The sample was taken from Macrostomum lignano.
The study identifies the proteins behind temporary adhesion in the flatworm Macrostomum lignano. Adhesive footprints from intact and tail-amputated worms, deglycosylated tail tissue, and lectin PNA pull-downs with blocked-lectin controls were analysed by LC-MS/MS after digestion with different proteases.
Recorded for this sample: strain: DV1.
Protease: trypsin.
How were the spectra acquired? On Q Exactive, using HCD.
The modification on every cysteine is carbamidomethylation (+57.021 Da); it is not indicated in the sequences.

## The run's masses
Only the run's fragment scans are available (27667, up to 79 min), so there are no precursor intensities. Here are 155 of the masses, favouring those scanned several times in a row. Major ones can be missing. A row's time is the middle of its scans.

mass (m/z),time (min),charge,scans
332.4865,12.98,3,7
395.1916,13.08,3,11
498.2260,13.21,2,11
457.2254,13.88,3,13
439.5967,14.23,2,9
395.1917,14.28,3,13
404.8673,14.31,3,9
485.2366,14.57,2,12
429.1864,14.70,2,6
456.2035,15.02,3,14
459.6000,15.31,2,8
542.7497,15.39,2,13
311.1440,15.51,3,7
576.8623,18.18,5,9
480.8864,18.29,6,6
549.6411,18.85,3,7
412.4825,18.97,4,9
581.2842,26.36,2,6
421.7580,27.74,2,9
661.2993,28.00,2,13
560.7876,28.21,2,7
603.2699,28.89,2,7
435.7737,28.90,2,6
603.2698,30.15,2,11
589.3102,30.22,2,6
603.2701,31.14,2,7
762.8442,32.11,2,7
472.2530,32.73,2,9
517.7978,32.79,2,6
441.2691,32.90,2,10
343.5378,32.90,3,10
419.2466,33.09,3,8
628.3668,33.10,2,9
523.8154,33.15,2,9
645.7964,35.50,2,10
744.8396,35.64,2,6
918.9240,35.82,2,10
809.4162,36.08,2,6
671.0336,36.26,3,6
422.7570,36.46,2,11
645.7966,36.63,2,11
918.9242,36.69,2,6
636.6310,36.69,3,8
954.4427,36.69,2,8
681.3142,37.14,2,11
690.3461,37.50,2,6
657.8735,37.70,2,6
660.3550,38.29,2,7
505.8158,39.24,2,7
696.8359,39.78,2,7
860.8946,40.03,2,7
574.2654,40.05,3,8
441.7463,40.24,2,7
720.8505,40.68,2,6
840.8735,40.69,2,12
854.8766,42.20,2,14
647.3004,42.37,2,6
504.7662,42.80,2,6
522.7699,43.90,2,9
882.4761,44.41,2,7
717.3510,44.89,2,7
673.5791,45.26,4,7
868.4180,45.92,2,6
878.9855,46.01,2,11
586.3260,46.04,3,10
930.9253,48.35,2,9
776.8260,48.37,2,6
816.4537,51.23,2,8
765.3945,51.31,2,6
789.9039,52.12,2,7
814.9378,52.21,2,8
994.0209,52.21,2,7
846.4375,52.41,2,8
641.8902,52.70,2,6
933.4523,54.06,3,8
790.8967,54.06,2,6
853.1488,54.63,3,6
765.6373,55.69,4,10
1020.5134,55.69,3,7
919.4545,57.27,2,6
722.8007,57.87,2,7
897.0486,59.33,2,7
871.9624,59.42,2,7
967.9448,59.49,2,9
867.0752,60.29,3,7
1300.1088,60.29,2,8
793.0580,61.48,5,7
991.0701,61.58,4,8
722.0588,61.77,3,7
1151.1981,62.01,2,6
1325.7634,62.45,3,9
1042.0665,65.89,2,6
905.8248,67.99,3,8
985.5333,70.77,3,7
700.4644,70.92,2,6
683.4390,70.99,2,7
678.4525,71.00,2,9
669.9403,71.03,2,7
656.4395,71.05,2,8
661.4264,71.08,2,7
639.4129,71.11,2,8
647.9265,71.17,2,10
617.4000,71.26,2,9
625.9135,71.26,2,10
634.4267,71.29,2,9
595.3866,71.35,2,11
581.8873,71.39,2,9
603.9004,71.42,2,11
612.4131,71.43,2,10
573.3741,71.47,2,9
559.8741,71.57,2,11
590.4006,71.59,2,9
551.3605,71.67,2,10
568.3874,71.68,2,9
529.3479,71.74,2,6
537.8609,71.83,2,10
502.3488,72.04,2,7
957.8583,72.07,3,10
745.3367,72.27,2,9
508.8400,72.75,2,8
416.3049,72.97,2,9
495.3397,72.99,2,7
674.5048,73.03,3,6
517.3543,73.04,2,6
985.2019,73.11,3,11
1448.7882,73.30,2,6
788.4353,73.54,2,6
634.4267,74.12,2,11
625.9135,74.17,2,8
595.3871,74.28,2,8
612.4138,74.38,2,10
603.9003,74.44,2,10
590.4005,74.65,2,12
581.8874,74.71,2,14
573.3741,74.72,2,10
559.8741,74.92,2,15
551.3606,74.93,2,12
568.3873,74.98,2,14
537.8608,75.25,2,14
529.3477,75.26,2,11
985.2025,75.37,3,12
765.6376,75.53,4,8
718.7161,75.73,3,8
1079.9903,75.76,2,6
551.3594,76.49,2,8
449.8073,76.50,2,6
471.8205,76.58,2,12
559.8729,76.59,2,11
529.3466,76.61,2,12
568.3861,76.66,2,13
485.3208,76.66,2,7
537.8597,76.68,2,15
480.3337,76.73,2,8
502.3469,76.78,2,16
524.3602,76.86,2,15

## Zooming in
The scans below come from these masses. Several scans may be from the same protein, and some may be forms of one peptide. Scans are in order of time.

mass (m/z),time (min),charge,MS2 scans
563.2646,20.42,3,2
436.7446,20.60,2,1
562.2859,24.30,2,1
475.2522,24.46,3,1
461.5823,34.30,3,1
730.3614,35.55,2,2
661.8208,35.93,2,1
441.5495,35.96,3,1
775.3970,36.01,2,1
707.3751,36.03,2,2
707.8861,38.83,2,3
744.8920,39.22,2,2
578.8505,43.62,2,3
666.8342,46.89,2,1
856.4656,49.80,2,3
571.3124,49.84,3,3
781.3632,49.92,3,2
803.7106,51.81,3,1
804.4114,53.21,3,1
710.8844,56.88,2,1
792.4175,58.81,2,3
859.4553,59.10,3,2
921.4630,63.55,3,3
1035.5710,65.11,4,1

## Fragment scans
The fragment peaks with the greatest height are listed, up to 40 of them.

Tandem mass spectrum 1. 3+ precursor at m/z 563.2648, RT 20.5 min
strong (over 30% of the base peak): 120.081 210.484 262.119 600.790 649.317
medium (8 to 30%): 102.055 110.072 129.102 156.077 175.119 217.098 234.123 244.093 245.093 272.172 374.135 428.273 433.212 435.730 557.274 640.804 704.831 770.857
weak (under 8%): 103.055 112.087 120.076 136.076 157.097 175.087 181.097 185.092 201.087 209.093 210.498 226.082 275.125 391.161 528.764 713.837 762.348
Fragment annotation:
- 102.055: imm. E
- 112.087: imm. R-NH3
- 120.081: imm. F
- 157.097: int. PS-CO
- 175.119: y1
- 185.092: int. PS
- 201.087: int. EA
- 226.082: int. NE-H2O
- 234.123: a2
- 244.093: int. NE
- 245.093: b2-NH3
- 262.119: b2
- 272.172: y2
- 374.135: b3-NH3
- 391.161: b3
- 428.273: y3
- 433.212: y13^3+
- 435.730: y8^2+
- 528.764: y10^2+
- 557.274: y11^2+
- 600.790: y12^2+
- 640.804: y13-NH3^2+
- 649.317: y13^2+
- 704.831: y14-H2O^2+
- 713.837: y14^2+
- 762.348: y15-NH3^2+
- 770.857: y15^2+
Putative peptide: FNEPSGGEAGAQDRPR
Match probability: 0.99
Alternatives: none close
From: Hyaluronan/mRNA-binding protein domain-containing protein (BOX15_Mlig000508g3, A0A267FZQ0)

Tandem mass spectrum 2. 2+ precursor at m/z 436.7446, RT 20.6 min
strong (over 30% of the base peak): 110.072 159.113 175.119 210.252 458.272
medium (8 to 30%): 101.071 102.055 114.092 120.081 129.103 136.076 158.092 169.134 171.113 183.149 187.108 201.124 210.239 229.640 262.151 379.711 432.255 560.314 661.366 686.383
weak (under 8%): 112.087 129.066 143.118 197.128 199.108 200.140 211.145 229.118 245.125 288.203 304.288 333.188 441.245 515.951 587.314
Fragment annotation:
- 102.055: imm. E
- 112.087: imm. R-NH3
- 158.092: y1-NH3
- 159.113: a2
- 169.134: int. PV-CO
- 175.119: y1
- 187.108: b2
- 197.128: int. PV
- 201.124: int. VE-CO
- 229.118: int. VE
- 229.640: y4^2+
- 245.125: y2-NH3
- 262.151: y2
- 441.245: y4-NH3
- 458.272: y4
- 587.314: y5
- 686.383: y6
Putative peptide: SVVEPVSR
Match probability: 0.98
Alternatives: none close
From: Gamma-glutamyltranspeptidase 1 (A0A1I8G993)

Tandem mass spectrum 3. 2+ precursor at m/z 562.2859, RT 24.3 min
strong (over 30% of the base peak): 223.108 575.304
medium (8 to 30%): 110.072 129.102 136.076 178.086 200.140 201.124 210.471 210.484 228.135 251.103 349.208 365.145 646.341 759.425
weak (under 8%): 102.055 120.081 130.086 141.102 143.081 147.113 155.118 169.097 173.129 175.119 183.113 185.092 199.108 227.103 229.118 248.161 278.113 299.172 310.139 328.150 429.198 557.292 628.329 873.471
Fragment annotation:
- 102.055: imm. E
- 129.102: y1-H2O
- 130.086: y1-NH3
- 136.076: imm. Y
- 141.102: int. AP-CO
- 147.113: y1
- 169.097: int. AP
- 199.108: int. PE-CO
- 200.140: int. NI-CO
- 223.108: a2
- 227.103: int. PE
- 228.135: int. NI
- 248.161: y2
- 251.103: b2
- 278.113: int. YN
- 299.172: int. NIA
- 310.139: int. PET-H2O
- 328.150: int. PET
- 349.208: y3
- 365.145: b3
- 429.198: int. PETT
- 557.292: y5-H2O
- 575.304: y5
- 628.329: y6-H2O
- 646.341: y6
- 759.425: y7
- 873.471: y8
Putative peptide: SYNIAPETTK
Match probability: 0.99
Alternatives: none close
From: Leucine-rich repeat protein (A0A1I8HRG4)

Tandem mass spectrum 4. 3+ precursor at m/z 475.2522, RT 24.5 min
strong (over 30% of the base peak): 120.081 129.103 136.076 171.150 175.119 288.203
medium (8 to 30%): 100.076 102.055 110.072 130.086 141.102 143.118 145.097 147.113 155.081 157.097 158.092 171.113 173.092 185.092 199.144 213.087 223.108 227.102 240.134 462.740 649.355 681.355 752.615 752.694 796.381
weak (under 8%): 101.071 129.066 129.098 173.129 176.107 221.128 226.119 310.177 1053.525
Fragment annotation:
- 102.055: imm. E
- 136.076: imm. Y
- 158.092: y1-NH3
- 171.150: a2
- 175.119: y1
- 199.144: b2
- 288.203: y2
- 462.740: y7^2+
- 681.355: y5
- 796.381: y6
- 1053.525: y8
Putative peptide: VVATEKDTYELR
Match probability: 0.99
Alternatives: none close
From: Large ribosomal subunit protein eL22 (BOX15_Mlig002252g2, A0A267DFX9)

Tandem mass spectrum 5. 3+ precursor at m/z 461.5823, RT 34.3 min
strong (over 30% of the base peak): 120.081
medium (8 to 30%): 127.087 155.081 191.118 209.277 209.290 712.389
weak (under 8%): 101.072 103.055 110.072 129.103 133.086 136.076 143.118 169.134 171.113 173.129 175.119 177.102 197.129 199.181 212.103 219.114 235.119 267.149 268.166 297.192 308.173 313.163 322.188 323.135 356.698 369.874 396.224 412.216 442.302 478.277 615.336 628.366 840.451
Fragment annotation:
- 101.072: imm. Q
- 110.072: imm. H
- 120.081: imm. F
- 127.087: int. GP-CO
- 143.118: int. GL-CO
- 155.081: int. GP
- 171.113: int. GL
- 175.119: y1
- 191.118: a2
- 212.103: int. GPG
- 219.114: b2
- 235.119: int. PH
- 268.166: int. PGL
- 308.173: y5^2+
- 322.188: y2
- 356.698: y6^2+
- 369.874: y10^3+
- 396.224: int. PGLQ
- 412.216: y7-NH3^2+
- 478.277: y4
- 615.336: y5
- 712.389: y6
- 840.451: y7
Putative peptide: AFGPGLQPHGVFR
Match probability: 0.99
Alternatives: none close
From: Uncharacterized protein (BOX15_Mlig001981g2, A0A267DT84)

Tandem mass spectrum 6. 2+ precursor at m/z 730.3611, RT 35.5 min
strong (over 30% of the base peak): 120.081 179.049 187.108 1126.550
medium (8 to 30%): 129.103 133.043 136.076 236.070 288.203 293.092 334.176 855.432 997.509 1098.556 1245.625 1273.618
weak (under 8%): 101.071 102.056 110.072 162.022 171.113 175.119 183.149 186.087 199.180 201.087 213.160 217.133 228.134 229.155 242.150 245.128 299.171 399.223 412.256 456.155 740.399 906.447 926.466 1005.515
Fragment annotation:
- 102.056: imm. E
- 120.081: imm. F
- 186.087: int. AN
- 187.108: y2
- 201.087: int. AE
- 217.133: int. FP-CO
- 228.134: int. NI
- 245.128: int. FP
- 299.171: int. ANI
- 334.176: y3
- 740.399: b7
- 855.432: b8
- 926.466: b9
- 997.509: b10
- 1098.556: a11
- 1126.550: b11
- 1245.625: a12
- 1273.618: b12
Putative peptide: AANIRVDDAAEFPA
Match probability: 0.90
Alternatives: none close
From: Hyaluronan/mRNA-binding protein domain-containing protein (BOX15_Mlig000508g3, A0A267FZQ0)

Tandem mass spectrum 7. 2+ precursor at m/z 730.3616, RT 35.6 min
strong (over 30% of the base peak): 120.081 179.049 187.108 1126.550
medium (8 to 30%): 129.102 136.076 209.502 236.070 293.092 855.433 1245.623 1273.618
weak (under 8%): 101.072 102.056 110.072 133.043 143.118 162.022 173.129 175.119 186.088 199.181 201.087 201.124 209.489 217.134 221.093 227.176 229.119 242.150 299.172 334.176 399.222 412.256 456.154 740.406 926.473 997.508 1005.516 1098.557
The same precursor as scan 6 and at about the same time. The peaks in common include scan 6's b7, b8, b9, b10, b11, b12, y2 and y3.
Fragment annotation:
- 102.056: imm. E
- 120.081: imm. F
- 186.088: int. AN
- 187.108: y2
- 201.087: int. AE
- 299.172: int. ANI
- 334.176: y3
- 740.406: b7
- 855.433: b8
- 926.473: b9
- 997.508: b10
- 1098.557: a11
- 1126.550: b11
- 1245.623: a12
- 1273.618: b12
Putative peptide: AANIRVDDAAEFPA
Match probability: 0.90
Alternatives: none close
From: Hyaluronan/mRNA-binding protein domain-containing protein (BOX15_Mlig000508g3, A0A267FZQ0)

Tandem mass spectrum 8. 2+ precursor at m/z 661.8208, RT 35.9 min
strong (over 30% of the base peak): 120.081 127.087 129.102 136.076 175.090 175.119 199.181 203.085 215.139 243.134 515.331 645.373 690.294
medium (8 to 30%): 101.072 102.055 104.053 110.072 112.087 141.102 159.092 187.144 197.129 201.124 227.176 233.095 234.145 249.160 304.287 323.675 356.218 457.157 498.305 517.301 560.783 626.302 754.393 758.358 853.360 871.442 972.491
Fragment annotation:
- 102.055: imm. E
- 104.053: imm. M
- 112.087: imm. R-NH3
- 159.092: imm. W
- 175.090: a2
- 175.119: y1
- 203.085: b2
- 517.301: y3
- 560.783: y8^2+
- 626.302: y9^2+
- 758.358: y5-NH3
- 871.442: y6-NH3
- 972.491: y7-NH3
Putative peptide: AMMTLEEWRR
Match probability: 0.90
Alternatives: none close
From: Hyaluronan/mRNA-binding protein domain-containing protein (BOX15_Mlig000508g3, A0A267FZQ0)

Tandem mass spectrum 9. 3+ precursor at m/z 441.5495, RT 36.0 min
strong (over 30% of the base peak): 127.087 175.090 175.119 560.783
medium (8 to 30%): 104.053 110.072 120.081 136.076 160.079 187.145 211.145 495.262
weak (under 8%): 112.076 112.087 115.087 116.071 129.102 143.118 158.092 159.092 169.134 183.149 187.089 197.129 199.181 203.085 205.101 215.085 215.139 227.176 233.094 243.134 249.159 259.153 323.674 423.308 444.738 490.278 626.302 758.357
Same neutral mass as scan 8, in a different charge state and at about the same time. Shared peaks include scan 8's b2, y1, y8^2+ and y9^2+.
Fragment annotation:
- 104.053: imm. M
- 112.087: imm. R-NH3
- 158.092: y1-NH3
- 159.092: imm. W
- 175.090: a2
- 175.119: y1
- 203.085: b2
- 259.153: y3^2+
- 323.674: y4^2+
- 444.738: y6^2+
- 495.262: y7^2+
- 560.783: y8^2+
- 626.302: y9^2+
- 758.357: y5-NH3
Putative peptide: AMMTLEEWRR
Match probability: 0.99
Alternatives: none close
From: Hyaluronan/mRNA-binding protein domain-containing protein (BOX15_Mlig000508g3, A0A267FZQ0)

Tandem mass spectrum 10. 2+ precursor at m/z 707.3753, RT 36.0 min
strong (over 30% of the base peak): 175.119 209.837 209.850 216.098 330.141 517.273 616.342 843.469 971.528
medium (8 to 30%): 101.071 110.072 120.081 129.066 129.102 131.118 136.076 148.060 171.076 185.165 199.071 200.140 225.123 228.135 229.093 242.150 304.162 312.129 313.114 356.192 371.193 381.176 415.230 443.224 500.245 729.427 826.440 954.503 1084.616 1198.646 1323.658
Fragment annotation:
- 101.071: imm. Q
- 175.119: y1
- 199.071: b2-NH3
- 200.140: int. NL-CO
- 216.098: b2
- 228.135: int. NL
- 229.093: int. NN
- 242.150: int. LQ
- 304.162: y2
- 312.129: b3-H2O
- 313.114: b3-NH3
- 330.141: b3
- 356.192: int. NLQ
- 415.230: a4
- 443.224: b4
- 500.245: y4-NH3
- 517.273: y4
- 616.342: y5
- 729.427: y6
- 826.440: y7-NH3
- 843.469: y7
- 954.503: y8-NH3
- 971.528: y8
- 1084.616: y9
- 1198.646: y10
Putative peptide: TNNLQNLVNVER
Match probability: 0.99
Alternatives: none close
From: a variant or close relative of Large ribosomal subunit protein eL22 (BOX15_Mlig002252g2, A0A267DFX9)

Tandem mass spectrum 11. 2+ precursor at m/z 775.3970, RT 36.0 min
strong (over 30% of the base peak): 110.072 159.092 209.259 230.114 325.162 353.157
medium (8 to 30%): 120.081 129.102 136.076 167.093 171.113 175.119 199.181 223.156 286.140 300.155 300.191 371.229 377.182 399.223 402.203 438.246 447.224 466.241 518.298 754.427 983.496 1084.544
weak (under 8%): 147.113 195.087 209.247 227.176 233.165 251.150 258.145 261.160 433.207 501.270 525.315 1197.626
Fragment annotation:
- 110.072: imm. H
- 120.081: imm. F
- 136.076: imm. Y
- 175.119: y1
- 286.140: int. GDI
- 325.162: a4
- 353.157: b4
- 438.246: a5
- 466.241: b5
- 754.427: y6
- 983.496: y9
- 1084.544: y10
- 1197.626: y11
Putative peptide: TGGHITGGDIYGFVR
Match probability: 0.90
Alternatives: none close
From: Uncharacterized protein (BOX15_Mlig010385g1, A0A267FMQ7)

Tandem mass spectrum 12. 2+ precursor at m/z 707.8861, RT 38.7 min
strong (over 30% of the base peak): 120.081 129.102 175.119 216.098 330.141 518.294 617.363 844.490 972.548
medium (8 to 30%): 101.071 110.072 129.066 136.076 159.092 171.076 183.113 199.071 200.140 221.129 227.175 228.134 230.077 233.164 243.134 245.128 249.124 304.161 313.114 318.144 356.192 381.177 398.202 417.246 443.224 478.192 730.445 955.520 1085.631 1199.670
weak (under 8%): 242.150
Fragment annotation:
- 101.071: imm. Q
- 175.119: y1
- 199.071: b2-NH3
- 200.140: int. NL-CO
- 216.098: b2
- 228.134: int. NL
- 242.150: int. LQ
- 243.134: int. IE
- 304.161: y2
- 313.114: b3-NH3
- 330.141: b3
- 356.192: int. NLQ
- 417.246: y3
- 443.224: b4
- 518.294: y4
- 617.363: y5
- 730.445: y6
- 844.490: y7
- 955.520: y8-NH3
- 972.548: y8
- 1085.631: y9
- 1199.670: y10
Putative peptide: TNNLQNLVTIER
Match probability: 0.99
Alternatives: none close
From: Large ribosomal subunit protein eL22 (BOX15_Mlig002252g2, A0A267DFX9)

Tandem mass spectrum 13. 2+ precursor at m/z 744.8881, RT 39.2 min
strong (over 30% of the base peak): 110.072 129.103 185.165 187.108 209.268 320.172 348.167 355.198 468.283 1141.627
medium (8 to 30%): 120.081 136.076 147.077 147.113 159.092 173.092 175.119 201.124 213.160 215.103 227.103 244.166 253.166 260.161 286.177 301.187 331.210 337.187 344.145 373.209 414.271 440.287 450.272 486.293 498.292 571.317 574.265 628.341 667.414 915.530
Fragment annotation:
- 120.081: imm. F
- 159.092: imm. W
- 175.119: y1
- 253.166: b2-NH3
- 331.210: y3
- 628.341: y6
Putative peptide: LRWEFEPAEGVR
Match probability: 0.40
Alternatives: none close
From: Uncharacterized protein (BOX15_Mlig010385g1, A0A267FMQ7), if the peptide is right

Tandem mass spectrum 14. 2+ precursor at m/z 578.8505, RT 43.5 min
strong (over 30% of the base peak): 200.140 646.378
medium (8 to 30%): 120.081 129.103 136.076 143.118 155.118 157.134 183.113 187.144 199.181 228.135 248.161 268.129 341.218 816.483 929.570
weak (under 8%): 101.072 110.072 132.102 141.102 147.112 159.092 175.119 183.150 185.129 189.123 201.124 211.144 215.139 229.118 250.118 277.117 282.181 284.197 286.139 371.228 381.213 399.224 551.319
Fragment annotation:
- 129.103: y1-H2O
- 147.112: y1
- 183.150: int. LP-CO
- 187.144: int. TI-CO
- 200.140: a2
- 211.144: int. LP
- 215.139: int. TI
- 228.135: b2
- 248.161: y2
- 268.129: int. PST-H2O
- 284.197: int. LLG
- 286.139: int. PST
- 341.218: b3
- 371.228: y7-H2O^2+
- 381.213: b4-NH3
- 399.224: int. LPST
- 646.378: y6
- 816.483: y8
- 929.570: y9
Putative peptide: NLLGLPSTITK
Match probability: 0.99
Alternatives: none close
From: Leucine-rich repeat protein (A0A1I8HRG4)

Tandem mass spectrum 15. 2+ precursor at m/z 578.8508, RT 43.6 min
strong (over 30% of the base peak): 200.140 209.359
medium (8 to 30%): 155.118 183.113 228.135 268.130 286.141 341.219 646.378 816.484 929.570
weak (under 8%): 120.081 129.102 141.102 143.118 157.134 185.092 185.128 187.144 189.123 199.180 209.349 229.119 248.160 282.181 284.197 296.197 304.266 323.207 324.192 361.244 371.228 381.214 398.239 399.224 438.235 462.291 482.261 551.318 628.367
Same precursor as scan 14 and at about the same time. Shared peaks include scan 14's b2, b3, y2, y6, y8 and y9.
Fragment annotation:
- 129.102: y1-H2O
- 185.092: int. PS
- 200.140: a2
- 228.135: b2
- 248.160: y2
- 268.130: int. PST-H2O
- 284.197: int. LLG
- 286.141: int. PST
- 323.207: b3-H2O
- 324.192: b3-NH3
- 341.219: b3
- 361.244: y3
- 371.228: y7-H2O^2+
- 381.214: b4-NH3
- 398.239: b4
- 399.224: int. LPST
- 462.291: y4
- 628.367: y6-H2O
- 646.378: y6
- 816.484: y8
- 929.570: y9
Putative peptide: NLLGLPSTITK
Match probability: 0.99
Alternatives: none close
From: Leucine-rich repeat protein (A0A1I8HRG4)

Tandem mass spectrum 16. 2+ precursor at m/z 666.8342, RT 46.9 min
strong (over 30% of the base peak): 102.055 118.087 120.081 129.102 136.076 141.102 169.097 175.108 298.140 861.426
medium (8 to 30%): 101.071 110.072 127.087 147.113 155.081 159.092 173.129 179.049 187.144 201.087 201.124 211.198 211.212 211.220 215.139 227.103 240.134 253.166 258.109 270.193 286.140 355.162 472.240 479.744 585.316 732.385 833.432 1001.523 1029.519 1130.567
Fragment annotation:
- 102.055: imm. E
- 118.087: y1
- 120.081: imm. F
- 141.102: int. PA-CO
- 159.092: imm. W
- 169.097: int. PA
- 175.108: y2
- 201.087: int. AE
- 227.103: int. EP
- 253.166: b2-NH3
- 258.109: int. AEG
- 270.193: b2
- 286.140: y3-H2O
- 298.140: int. EPA
- 355.162: int. PAEG
- 472.240: y5
- 479.744: b7^2+
- 585.316: b4
- 732.385: b5
- 833.432: a6
- 861.426: b6
- 1001.523: a8
- 1029.519: b8
Putative peptide: LRWEFEPAEGV
Match probability: 0.99
Alternatives: none close
From: Uncharacterized protein (BOX15_Mlig010385g1, A0A267FMQ7)

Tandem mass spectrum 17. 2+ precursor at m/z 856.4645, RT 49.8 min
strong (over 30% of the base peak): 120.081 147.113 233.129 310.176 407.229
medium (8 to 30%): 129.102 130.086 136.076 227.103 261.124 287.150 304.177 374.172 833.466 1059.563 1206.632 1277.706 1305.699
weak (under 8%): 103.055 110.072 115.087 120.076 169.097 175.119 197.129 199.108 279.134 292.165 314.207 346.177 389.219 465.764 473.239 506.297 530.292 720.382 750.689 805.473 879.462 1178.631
Fragment annotation:
- 120.081: imm. F
- 129.102: y1-H2O
- 130.086: y1-NH3
- 136.076: imm. Y
- 147.113: y1
- 169.097: int. PA
- 197.129: int. VP
- 199.108: int. PE-CO
- 227.103: int. PE
- 233.129: int. PY-CO
- 261.124: int. PY
- 287.150: b2-NH3
- 292.165: y2-H2O
- 304.177: b2
- 310.176: y2
- 374.172: int. PEF
- 389.219: y3-H2O
- 407.229: y3
- 465.764: b8^2+
- 473.239: int. PEFV
- 506.297: y4
- 720.382: b6
- 805.473: a7
- 833.466: b7
- 879.462: y7
- 1059.563: b9
- 1178.631: a10
- 1206.632: b10
- 1277.706: a11
- 1305.699: b11
Putative peptide: FRPATFLPEFVPYK
Match probability: 0.99
Alternatives: none close
From: Leucine-rich repeat protein (A0A1I8HRG4)

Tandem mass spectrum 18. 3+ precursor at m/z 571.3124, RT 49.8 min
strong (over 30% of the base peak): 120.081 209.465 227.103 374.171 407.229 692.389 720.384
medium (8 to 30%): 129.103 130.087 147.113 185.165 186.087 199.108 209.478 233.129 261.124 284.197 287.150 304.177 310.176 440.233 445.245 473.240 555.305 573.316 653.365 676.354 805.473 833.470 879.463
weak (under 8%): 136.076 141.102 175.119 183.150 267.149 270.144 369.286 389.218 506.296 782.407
Same neutral mass as scan 17, in a different charge state and at about the same time. The peaks in common include scan 17's b2, b6, b7, y1, y2, y3, y4 and y7.
Fragment annotation:
- 120.081: imm. F
- 129.103: y1-H2O
- 130.087: y1-NH3
- 136.076: imm. Y
- 147.113: y1
- 199.108: int. PE-CO
- 227.103: int. PE
- 233.129: int. PY-CO
- 261.124: int. PY
- 270.144: int. PAT
- 287.150: b2-NH3
- 304.177: b2
- 310.176: y2
- 374.171: int. PEF
- 389.218: y3-H2O
- 407.229: y3
- 440.233: y7^2+
- 473.240: int. PEFV
- 506.296: y4
- 555.305: b5-H2O
- 573.316: b5
- 653.365: y5
- 692.389: a6
- 720.384: b6
- 782.407: y6
- 805.473: a7
- 833.470: b7
- 879.463: y7
Putative peptide: FRPATFLPEFVPYK
Match probability: 0.99
Alternatives: none close
From: Leucine-rich repeat protein (A0A1I8HRG4)

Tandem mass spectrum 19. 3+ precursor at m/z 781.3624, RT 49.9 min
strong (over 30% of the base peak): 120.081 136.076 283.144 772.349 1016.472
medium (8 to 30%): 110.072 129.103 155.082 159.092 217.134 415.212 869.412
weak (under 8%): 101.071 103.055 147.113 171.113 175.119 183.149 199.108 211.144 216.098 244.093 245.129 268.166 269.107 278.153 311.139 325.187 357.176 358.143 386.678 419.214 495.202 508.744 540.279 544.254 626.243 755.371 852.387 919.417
Fragment annotation:
- 101.071: imm. Q
- 110.072: imm. H
- 120.081: imm. F
- 129.103: y1-H2O
- 136.076: imm. Y
- 147.113: y1
- 155.082: int. PG
- 171.113: int. GL
- 216.098: int. SQ
- 217.134: int. FP-CO
- 245.129: int. FP
- 268.166: int. PGL
- 269.107: int. HM
- 278.153: y2
- 283.144: a2
- 311.139: b2
- 325.187: int. PGLG
- 358.143: int. PME
- 386.678: y6^2+
- 415.212: y3
- 495.202: int. PMEH
- 508.744: y8^2+
- 540.279: int. PGLGSQ
- 544.254: y4
- 626.243: int. PMEHM
- 772.349: y6
- 919.417: y7
- 1016.472: y8
Putative peptide: YFPGLGSQSQNFPFPMEHMK
Match probability: 0.90
Alternatives: none close
From: Leucine-rich repeat protein (A0A1I8HRG4)

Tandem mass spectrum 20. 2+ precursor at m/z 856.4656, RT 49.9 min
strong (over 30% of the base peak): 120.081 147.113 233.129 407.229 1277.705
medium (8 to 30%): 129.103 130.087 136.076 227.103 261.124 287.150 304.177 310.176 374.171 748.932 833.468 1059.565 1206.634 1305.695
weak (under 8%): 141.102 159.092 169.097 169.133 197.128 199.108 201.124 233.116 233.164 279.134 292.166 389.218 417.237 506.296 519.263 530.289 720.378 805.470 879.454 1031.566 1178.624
The same neutral mass as scan 18, in a different charge state and at about the same time. Shared peaks include that scan's b2, b6, b7, y1, y2, y3, y4 and y7.
Fragment annotation:
- 120.081: imm. F
- 129.103: y1-H2O
- 130.087: y1-NH3
- 136.076: imm. Y
- 141.102: int. PA-CO
- 147.113: y1
- 169.097: int. PA
- 169.133: int. VP-CO
- 197.128: int. VP
- 199.108: int. PE-CO
- 227.103: int. PE
- 233.129: int. PY-CO
- 261.124: int. PY
- 287.150: b2-NH3
- 292.166: y2-H2O
- 304.177: b2
- 310.176: y2
- 374.171: int. PEF
- 389.218: y3-H2O
- 407.229: y3
- 417.237: b7^2+
- 506.296: y4
- 530.289: b9^2+
- 720.378: b6
- 805.470: a7
- 833.468: b7
- 879.454: y7
- 1031.566: a9
- 1059.565: b9
- 1206.634: b10
- 1277.705: a11
- 1305.695: b11
Putative peptide: FRPATFLPEFVPYK
Match probability: 0.99
Alternatives: none close
From: Leucine-rich repeat protein (A0A1I8HRG4)

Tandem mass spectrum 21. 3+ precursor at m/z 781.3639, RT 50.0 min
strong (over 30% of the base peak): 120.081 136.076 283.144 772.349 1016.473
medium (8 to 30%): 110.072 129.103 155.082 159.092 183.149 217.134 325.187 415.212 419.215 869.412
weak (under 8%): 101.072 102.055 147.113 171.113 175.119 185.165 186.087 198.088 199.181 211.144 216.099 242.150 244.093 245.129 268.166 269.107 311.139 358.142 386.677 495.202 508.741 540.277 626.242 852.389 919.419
The same precursor as scan 19 and at about the same time. Recurring here: scan 19's b2, y1, y3, y6, y6^2+, y7, y8 and y8^2+.
Fragment annotation:
- 101.072: imm. Q
- 102.055: imm. E
- 110.072: imm. H
- 120.081: imm. F
- 129.103: y1-H2O
- 136.076: imm. Y
- 147.113: y1
- 155.082: int. PG
- 171.113: int. GL
- 198.088: int. SQ-H2O
- 216.099: int. SQ
- 217.134: int. FP-CO
- 245.129: int. FP
- 268.166: int. PGL
- 269.107: int. HM
- 283.144: a2
- 311.139: b2
- 325.187: int. PGLG
- 358.142: int. PME
- 386.677: y6^2+
- 415.212: y3
- 495.202: int. PMEH
- 508.741: y8^2+
- 540.277: int. PGLGSQ
- 626.242: int. PMEHM
- 772.349: y6
- 919.419: y7
- 1016.473: y8
Putative peptide: YFPGLGSQSQNFPFPMEHMK
Match probability: 0.90
Alternatives: none close
From: Leucine-rich repeat protein (A0A1I8HRG4)

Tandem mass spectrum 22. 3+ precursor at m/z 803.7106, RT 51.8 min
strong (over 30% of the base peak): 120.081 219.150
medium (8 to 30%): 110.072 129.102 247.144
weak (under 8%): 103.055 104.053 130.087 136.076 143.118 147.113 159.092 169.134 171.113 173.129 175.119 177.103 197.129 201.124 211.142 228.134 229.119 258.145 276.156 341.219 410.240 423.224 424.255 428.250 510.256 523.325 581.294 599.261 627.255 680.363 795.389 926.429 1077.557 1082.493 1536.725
Fragment annotation:
- 104.053: imm. M
- 110.072: imm. H
- 120.081: imm. F
- 129.102: y1-H2O
- 130.087: y1-NH3
- 143.118: int. GI-CO
- 147.113: y1
- 169.134: int. PV-CO
- 171.113: int. GI
- 197.129: int. PV
- 201.124: int. ID-CO
- 219.150: a2
- 229.119: int. ID
- 247.144: b2
- 258.145: y2-H2O
- 276.156: y2
- 423.224: y3
- 510.256: y4
- 581.294: y5
- 680.363: y6
- 795.389: y7
- 926.429: y8
- 1536.725: y14
Putative peptide: FVIDCTHPVEDGIMDVASFEK
Match probability: 0.50
Alternatives: FVLDCTHPVEDGIMDVASFEK, 0.50
These differ only by I and L, which have the same mass.
From: Large ribosomal subunit protein eL22 (BOX15_Mlig002252g2, A0A267DFX9)

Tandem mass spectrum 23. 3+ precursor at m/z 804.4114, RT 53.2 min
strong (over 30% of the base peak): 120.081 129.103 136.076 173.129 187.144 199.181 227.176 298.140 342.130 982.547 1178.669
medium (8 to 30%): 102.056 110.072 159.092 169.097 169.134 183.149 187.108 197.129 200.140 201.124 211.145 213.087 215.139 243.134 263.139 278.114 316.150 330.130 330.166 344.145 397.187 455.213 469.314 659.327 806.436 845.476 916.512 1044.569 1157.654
Fragment annotation:
- 102.056: imm. E
- 129.103: y1-H2O
- 199.181: a2
- 227.176: b2
- 316.150: y3-NH3
- 330.130: int. DDV
- 342.130: int. EDP
- 344.145: int. LDD
- 455.213: int. PDEI
- 806.436: y15^2+
- 845.476: y8
- 916.512: y9
- 1044.569: y10
- 1157.654: y11
Putative peptide: LLDDVEDPDEILQAALAEKGEK
Match probability: 0.90
Alternatives: none close
From: Hyaluronan/mRNA-binding protein domain-containing protein (BOX15_Mlig000508g3, A0A267FZQ0)

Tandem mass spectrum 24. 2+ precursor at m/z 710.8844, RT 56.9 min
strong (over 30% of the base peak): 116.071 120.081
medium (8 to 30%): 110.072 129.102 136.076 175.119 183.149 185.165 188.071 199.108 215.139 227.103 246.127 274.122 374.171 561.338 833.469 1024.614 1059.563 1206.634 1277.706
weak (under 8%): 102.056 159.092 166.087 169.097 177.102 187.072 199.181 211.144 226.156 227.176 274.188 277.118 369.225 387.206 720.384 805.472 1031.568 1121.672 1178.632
Against scan 17, the neutral mass is about 291.16 Da lighter. Recurring here: scan 17's b6, b7, b9 and b10. Moved by the same mass: that scan's y3 to 116.071 (y1 here), y4 to 215.139 (y2 here).
Fragment annotation:
- 102.056: imm. E
- 116.071: y1
- 120.081: imm. F
- 169.097: int. PA
- 183.149: int. LP-CO
- 199.108: int. PE-CO
- 211.144: int. LP
- 215.139: y2
- 227.103: int. PE
- 277.118: int. EF
- 374.171: int. PEF
- 720.384: b6
- 805.472: a7
- 833.469: b7
- 1031.568: a9
- 1059.563: b9
- 1178.632: a10
- 1206.634: b10
Putative peptide: FRPATFLPEFVP
Match probability: 0.85
Alternatives: none close
From: Leucine-rich repeat protein (A0A1I8HRG4)

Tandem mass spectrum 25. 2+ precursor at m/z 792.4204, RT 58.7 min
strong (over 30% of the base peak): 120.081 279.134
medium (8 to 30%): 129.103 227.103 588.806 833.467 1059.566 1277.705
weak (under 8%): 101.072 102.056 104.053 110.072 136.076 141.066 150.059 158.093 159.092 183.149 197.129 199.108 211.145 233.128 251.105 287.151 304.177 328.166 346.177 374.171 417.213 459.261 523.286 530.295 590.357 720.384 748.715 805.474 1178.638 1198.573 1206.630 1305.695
Compared with scan 17, the neutral mass is about 128.09 Da lighter. Recurring here: scan 17's b2, b6, b7, b9, b10 and b11. Shifted by that mass: that scan's y3 to 279.134 (y2 here).
Fragment annotation:
- 102.056: imm. E
- 120.081: imm. F
- 136.076: imm. Y
- 183.149: int. LP-CO
- 197.129: int. VP
- 199.108: int. PE-CO
- 211.145: int. LP
- 227.103: int. PE
- 279.134: y2
- 287.151: b2-NH3
- 304.177: b2
- 374.171: int. PEF
- 417.213: int. PATF
- 459.261: int. TFLP
- 530.295: int. PATFL
- 720.384: b6
- 805.474: a7
- 833.467: b7
- 1059.566: b9
- 1178.638: a10
- 1206.630: b10
- 1277.705: a11
- 1305.695: b11
Putative peptide: FRPATFLPEFVPY
Match probability: 0.90
Alternatives: none close
From: Leucine-rich repeat protein (A0A1I8HRG4)

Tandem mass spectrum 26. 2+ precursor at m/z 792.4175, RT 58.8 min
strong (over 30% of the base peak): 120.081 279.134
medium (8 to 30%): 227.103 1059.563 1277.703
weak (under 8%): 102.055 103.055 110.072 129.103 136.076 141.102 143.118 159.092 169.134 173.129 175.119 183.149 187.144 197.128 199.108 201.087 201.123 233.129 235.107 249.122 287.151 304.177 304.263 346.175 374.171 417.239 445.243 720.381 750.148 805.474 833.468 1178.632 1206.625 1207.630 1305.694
Same precursor as scan 25 and at about the same time. Recurring here: that scan's b2, b6, b7, b9, b10, b11 and y2.
Fragment annotation:
- 102.055: imm. E
- 120.081: imm. F
- 136.076: imm. Y
- 169.134: int. VP-CO
- 197.128: int. VP
- 199.108: int. PE-CO
- 227.103: int. PE
- 249.122: int. TF
- 279.134: y2
- 287.151: b2-NH3
- 304.177: b2
- 374.171: int. PEF
- 417.239: b7^2+
- 720.381: b6
- 805.474: a7
- 833.468: b7
- 1059.563: b9
- 1178.632: a10
- 1206.625: b10
- 1207.630: b10 M+1
- 1277.703: a11
- 1305.694: b11
Putative peptide: FRPATFLPEFVPY
Match probability: 0.99
Alternatives: none close
From: Leucine-rich repeat protein (A0A1I8HRG4)

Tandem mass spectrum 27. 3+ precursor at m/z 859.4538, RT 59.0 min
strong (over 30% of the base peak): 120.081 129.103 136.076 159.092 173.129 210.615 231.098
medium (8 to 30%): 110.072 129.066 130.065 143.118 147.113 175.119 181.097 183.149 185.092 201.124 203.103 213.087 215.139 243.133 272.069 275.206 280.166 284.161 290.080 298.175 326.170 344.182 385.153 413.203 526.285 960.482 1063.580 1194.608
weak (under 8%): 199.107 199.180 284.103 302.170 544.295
Fragment annotation:
- 120.081: imm. F
- 129.103: y1-H2O
- 147.113: y1
- 159.092: imm. W
- 173.129: a2
- 181.097: int. PT-H2O
- 199.107: int. PT
- 201.124: b2
- 203.103: int. TE-CO
- 213.087: int. TE-H2O
- 215.139: int. LT
- 231.098: int. TE
- 243.133: int. EL
- 275.206: y2
- 280.166: int. PTV-H2O
- 284.161: b3-H2O
- 298.175: int. PTV
- 302.170: b3
- 326.170: int. LTE-H2O
- 344.182: int. LTE
- 413.203: b4-H2O
- 526.285: b5-H2O
- 544.295: b5
- 960.482: y17^2+
- 1063.580: y10
- 1194.608: y11
Putative peptide: SLTELLPTVWNQMGPESFASLKK
Match probability: 0.90
Alternatives: none close
From: Transcription factor BTF3 (A0A1I8GER6)

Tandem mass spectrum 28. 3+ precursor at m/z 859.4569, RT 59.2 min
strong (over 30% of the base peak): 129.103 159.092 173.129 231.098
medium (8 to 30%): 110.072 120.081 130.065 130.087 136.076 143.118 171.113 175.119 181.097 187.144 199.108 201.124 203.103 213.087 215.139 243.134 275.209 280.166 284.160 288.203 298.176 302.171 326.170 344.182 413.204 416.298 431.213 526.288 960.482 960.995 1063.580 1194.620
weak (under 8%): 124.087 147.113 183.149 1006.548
The same precursor as scan 27 and at about the same time. The peaks in common include that scan's b2, b3, y1, y2, y10, y11 and y17^2+.
Fragment annotation:
- 120.081: imm. F
- 129.103: y1-H2O
- 130.087: y1-NH3
- 147.113: y1
- 159.092: imm. W
- 171.113: int. PT-CO
- 173.129: a2
- 181.097: int. PT-H2O
- 187.144: int. LT-CO
- 199.108: int. PT
- 201.124: b2
- 203.103: int. TE-CO
- 213.087: int. TE-H2O
- 215.139: int. LT
- 231.098: int. TE
- 243.134: int. EL
- 275.209: y2
- 280.166: int. PTV-H2O
- 284.160: b3-H2O
- 298.176: int. PTV
- 302.171: b3
- 326.170: int. LTE-H2O
- 344.182: int. LTE
- 413.204: b4-H2O
- 431.213: b4
- 526.288: b5-H2O
- 960.482: y17^2+
- 1063.580: y10
- 1194.620: y11
Putative peptide: SLTELLPTVWNQMGPESFASLKK
Match probability: 0.90
Alternatives: none close
From: Transcription factor BTF3 (A0A1I8GER6)

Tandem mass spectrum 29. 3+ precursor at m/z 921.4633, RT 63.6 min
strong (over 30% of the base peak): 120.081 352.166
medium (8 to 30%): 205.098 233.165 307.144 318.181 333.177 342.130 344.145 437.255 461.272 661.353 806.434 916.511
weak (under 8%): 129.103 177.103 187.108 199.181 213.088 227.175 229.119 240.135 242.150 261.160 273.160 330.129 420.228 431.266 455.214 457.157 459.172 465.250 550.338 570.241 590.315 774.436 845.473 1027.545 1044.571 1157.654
Against scan 23, this peptide measures about 351.16 Da heavier. Recurring here: that scan's y8, y9, y10, y11 and y15^2+.
Fragment annotation:
- 120.081: imm. F
- 129.103: y1-H2O
- 177.103: a2
- 199.181: int. LL-CO
- 205.098: b2
- 213.088: int. DP
- 227.175: int. LL
- 229.119: int. LD
- 233.165: int. FL-CO
- 242.150: int. LQ
- 261.160: int. FL
- 318.181: int. GFL
- 330.129: int. DDV
- 333.177: y3
- 342.130: int. EDP
- 344.145: int. LDD
- 352.166: b3
- 431.266: int. GFLL
- 437.255: a4
- 455.214: int. PDEI
- 457.157: int. EDPD
- 459.172: int. DDVE
- 461.272: y4
- 465.250: b4
- 590.315: y5
- 661.353: y6
- 774.436: y7
- 806.434: y15^2+
- 845.473: y8
- 916.511: y9
- 1027.545: y10-NH3
- 1044.571: y10
- 1157.654: y11
Putative peptide: FGFLLDDVEDPDEILQAALAEKGEK
Match probability: 0.99
Alternatives: none close
From: Hyaluronan/mRNA-binding protein domain-containing protein (BOX15_Mlig000508g3, A0A267FZQ0)

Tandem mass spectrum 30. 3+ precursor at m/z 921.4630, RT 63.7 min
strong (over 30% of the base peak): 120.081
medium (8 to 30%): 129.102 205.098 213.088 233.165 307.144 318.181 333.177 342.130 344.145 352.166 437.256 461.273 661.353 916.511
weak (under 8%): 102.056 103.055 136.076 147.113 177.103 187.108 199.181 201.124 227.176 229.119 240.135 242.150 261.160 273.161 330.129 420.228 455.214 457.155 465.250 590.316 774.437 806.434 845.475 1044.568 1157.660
The same precursor as scan 29 and at about the same time. Shared peaks include scan 29's y5, y6, y7, y8, y9, y10, y11 and y15^2+.
Fragment annotation:
- 102.056: imm. E
- 120.081: imm. F
- 129.102: y1-H2O
- 147.113: y1
- 177.103: a2
- 199.181: int. LL-CO
- 201.124: int. LD-CO
- 205.098: b2
- 213.088: int. DP
- 227.176: int. LL
- 229.119: int. LD
- 233.165: int. FL-CO
- 242.150: int. LQ
- 261.160: int. FL
- 318.181: int. GFL
- 330.129: int. DDV
- 333.177: y3
- 342.130: int. EDP
- 344.145: int. LDD
- 352.166: b3
- 437.256: a4
- 455.214: int. PDEI
- 457.155: int. EDPD
- 461.273: y4
- 465.250: b4
- 590.316: y5
- 661.353: y6
- 774.437: y7
- 806.434: y15^2+
- 845.475: y8
- 916.511: y9
- 1044.568: y10
- 1157.660: y11
Putative peptide: FGFLLDDVEDPDEILQAALAEKGEK
Match probability: 0.99
Alternatives: none close
From: Hyaluronan/mRNA-binding protein domain-containing protein (BOX15_Mlig000508g3, A0A267FZQ0)

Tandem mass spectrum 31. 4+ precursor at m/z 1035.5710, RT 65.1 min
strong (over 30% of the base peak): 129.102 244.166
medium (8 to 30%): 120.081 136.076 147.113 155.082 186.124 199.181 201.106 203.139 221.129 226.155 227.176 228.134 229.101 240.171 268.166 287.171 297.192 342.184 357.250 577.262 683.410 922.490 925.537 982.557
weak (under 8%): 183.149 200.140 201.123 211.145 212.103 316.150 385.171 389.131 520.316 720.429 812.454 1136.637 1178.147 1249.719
Fragment annotation:
- 120.081: imm. F
- 129.102: y1-H2O
- 136.076: imm. Y
- 147.113: y1
- 155.082: int. GP
- 183.149: int. PL-CO
- 186.124: int. GK
- 199.181: int. LL-CO
- 200.140: int. IN-CO
- 201.123: int. LS
- 211.145: int. PL
- 212.103: int. GPG
- 226.155: y2-H2O
- 227.176: int. LL
- 228.134: int. IN
- 244.166: y2
- 268.166: int. LGP
- 287.171: b3
- 316.150: int. SVE
- 357.250: y3
- 520.316: y4
- 683.410: b7
- 720.429: y6
- 812.454: b8
- 922.490: y8
- 925.537: b9
- 982.557: b10
- 1136.637: b12
- 1249.719: b13
Putative peptide: TGKPLSVELGPGIMGSIFDGIQRPLQAINLLSDSIYIPK at M+1
Match probability: 0.80
Alternatives: TGKPLSVELGPGIMGSIFDGIQRPLQAIN(deam)LLSDSIYIPK, 0.05
Either deamidation, or the instrument picked a heavier isotope.
From: Uncharacterized protein (BOX15_Mlig010385g1, A0A267FMQ7)

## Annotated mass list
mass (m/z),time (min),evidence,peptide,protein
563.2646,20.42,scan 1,FNEPSGGEAGAQDRPR,Hyaluronan/mRNA-binding protein domain-containing protein (A0A267FZQ0)
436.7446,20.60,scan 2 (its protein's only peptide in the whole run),SVVEPVSR,Gamma-glutamyltranspeptidase 1 (A0A1I8G993) (rests on one peptide)
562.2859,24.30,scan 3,SYNIAPETTK,Leucine-rich repeat protein (A0A1I8HRG4)
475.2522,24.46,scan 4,VVATEKDTYELR,Large ribosomal subunit protein eL22 (A0A267DFX9)
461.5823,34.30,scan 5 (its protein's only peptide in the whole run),AFGPGLQPHGVFR,Uncharacterized protein (A0A267DT84) (rests on one peptide)
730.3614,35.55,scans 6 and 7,AANIRVDDAAEFPA,Hyaluronan/mRNA-binding protein domain-containing protein (A0A267FZQ0)
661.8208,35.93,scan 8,AMMTLEEWRR,Hyaluronan/mRNA-binding protein domain-containing protein (A0A267FZQ0)
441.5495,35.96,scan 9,AMMTLEEWRR,Hyaluronan/mRNA-binding protein domain-containing protein (A0A267FZQ0)
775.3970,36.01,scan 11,TGGHITGGDIYGFVR,Uncharacterized protein (A0A267FMQ7)
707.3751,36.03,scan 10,TNNLQNLVNVER,a variant or close relative of Large ribosomal subunit protein eL22 (A0A267DFX9)
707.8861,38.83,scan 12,TNNLQNLVTIER,Large ribosomal subunit protein eL22 (A0A267DFX9)
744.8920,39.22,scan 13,LRWEFEPAEGVR (only a guess),"Uncharacterized protein (A0A267FMQ7), if the peptide is right"
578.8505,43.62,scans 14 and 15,NLLGLPSTITK,Leucine-rich repeat protein (A0A1I8HRG4)
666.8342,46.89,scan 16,LRWEFEPAEGV,Uncharacterized protein (A0A267FMQ7)
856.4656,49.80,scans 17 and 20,FRPATFLPEFVPYK,Leucine-rich repeat protein (A0A1I8HRG4)
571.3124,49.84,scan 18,FRPATFLPEFVPYK,Leucine-rich repeat protein (A0A1I8HRG4)
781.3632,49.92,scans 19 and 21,YFPGLGSQSQNFPFPMEHMK,Leucine-rich repeat protein (A0A1I8HRG4)
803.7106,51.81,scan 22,FVIDCTHPVEDGIMDVASFEK (I or L uncertain),Large ribosomal subunit protein eL22 (A0A267DFX9)
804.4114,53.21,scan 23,LLDDVEDPDEILQAALAEKGEK,Hyaluronan/mRNA-binding protein domain-containing protein (A0A267FZQ0)
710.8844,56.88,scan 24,FRPATFLPEFVP,Leucine-rich repeat protein (A0A1I8HRG4)
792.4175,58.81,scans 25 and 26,FRPATFLPEFVPY,Leucine-rich repeat protein (A0A1I8HRG4)
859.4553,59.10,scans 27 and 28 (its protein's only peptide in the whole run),SLTELLPTVWNQMGPESFASLKK,Transcription factor BTF3 (A0A1I8GER6) (rests on one peptide)
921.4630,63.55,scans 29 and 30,FGFLLDDVEDPDEILQAALAEKGEK,Hyaluronan/mRNA-binding protein domain-containing protein (A0A267FZQ0)
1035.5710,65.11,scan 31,TGKPLSVELGPGIMGSIFDGIQRPLQAINLLSDSIYIPK at M+1 (uncertain),Uncharacterized protein (A0A267FMQ7)

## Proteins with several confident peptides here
- Scans 1, 6, 7, 8, 9, 23, 29 and 30: 5 peptides of Hyaluronan/mRNA-binding protein domain-containing protein (BOX15_Mlig000508g3, A0A267FZQ0). These scans cover residues 16-40, 91-106, 367-376 and 499-512 of its 514 residues.
- Scans 3, 14, 15, 17, 18, 19, 20, 21, 24, 25 and 26: 6 peptides of Leucine-rich repeat protein (A0A1I8HRG4). These scans cover residues 230-240 and 274-317 of its 410 residues.
- Scans 4, 10, 12 and 22: 4 peptides of Large ribosomal subunit protein eL22 (BOX15_Mlig002252g2, A0A267DFX9) or of its close relatives.
- Scans 11, 16 and 31: 3 peptides of Uncharacterized protein (BOX15_Mlig010385g1, A0A267FMQ7). These scans cover residues 88-126, 137-147 and 149-163 of its 627 residues. Scan 13 may belong here too.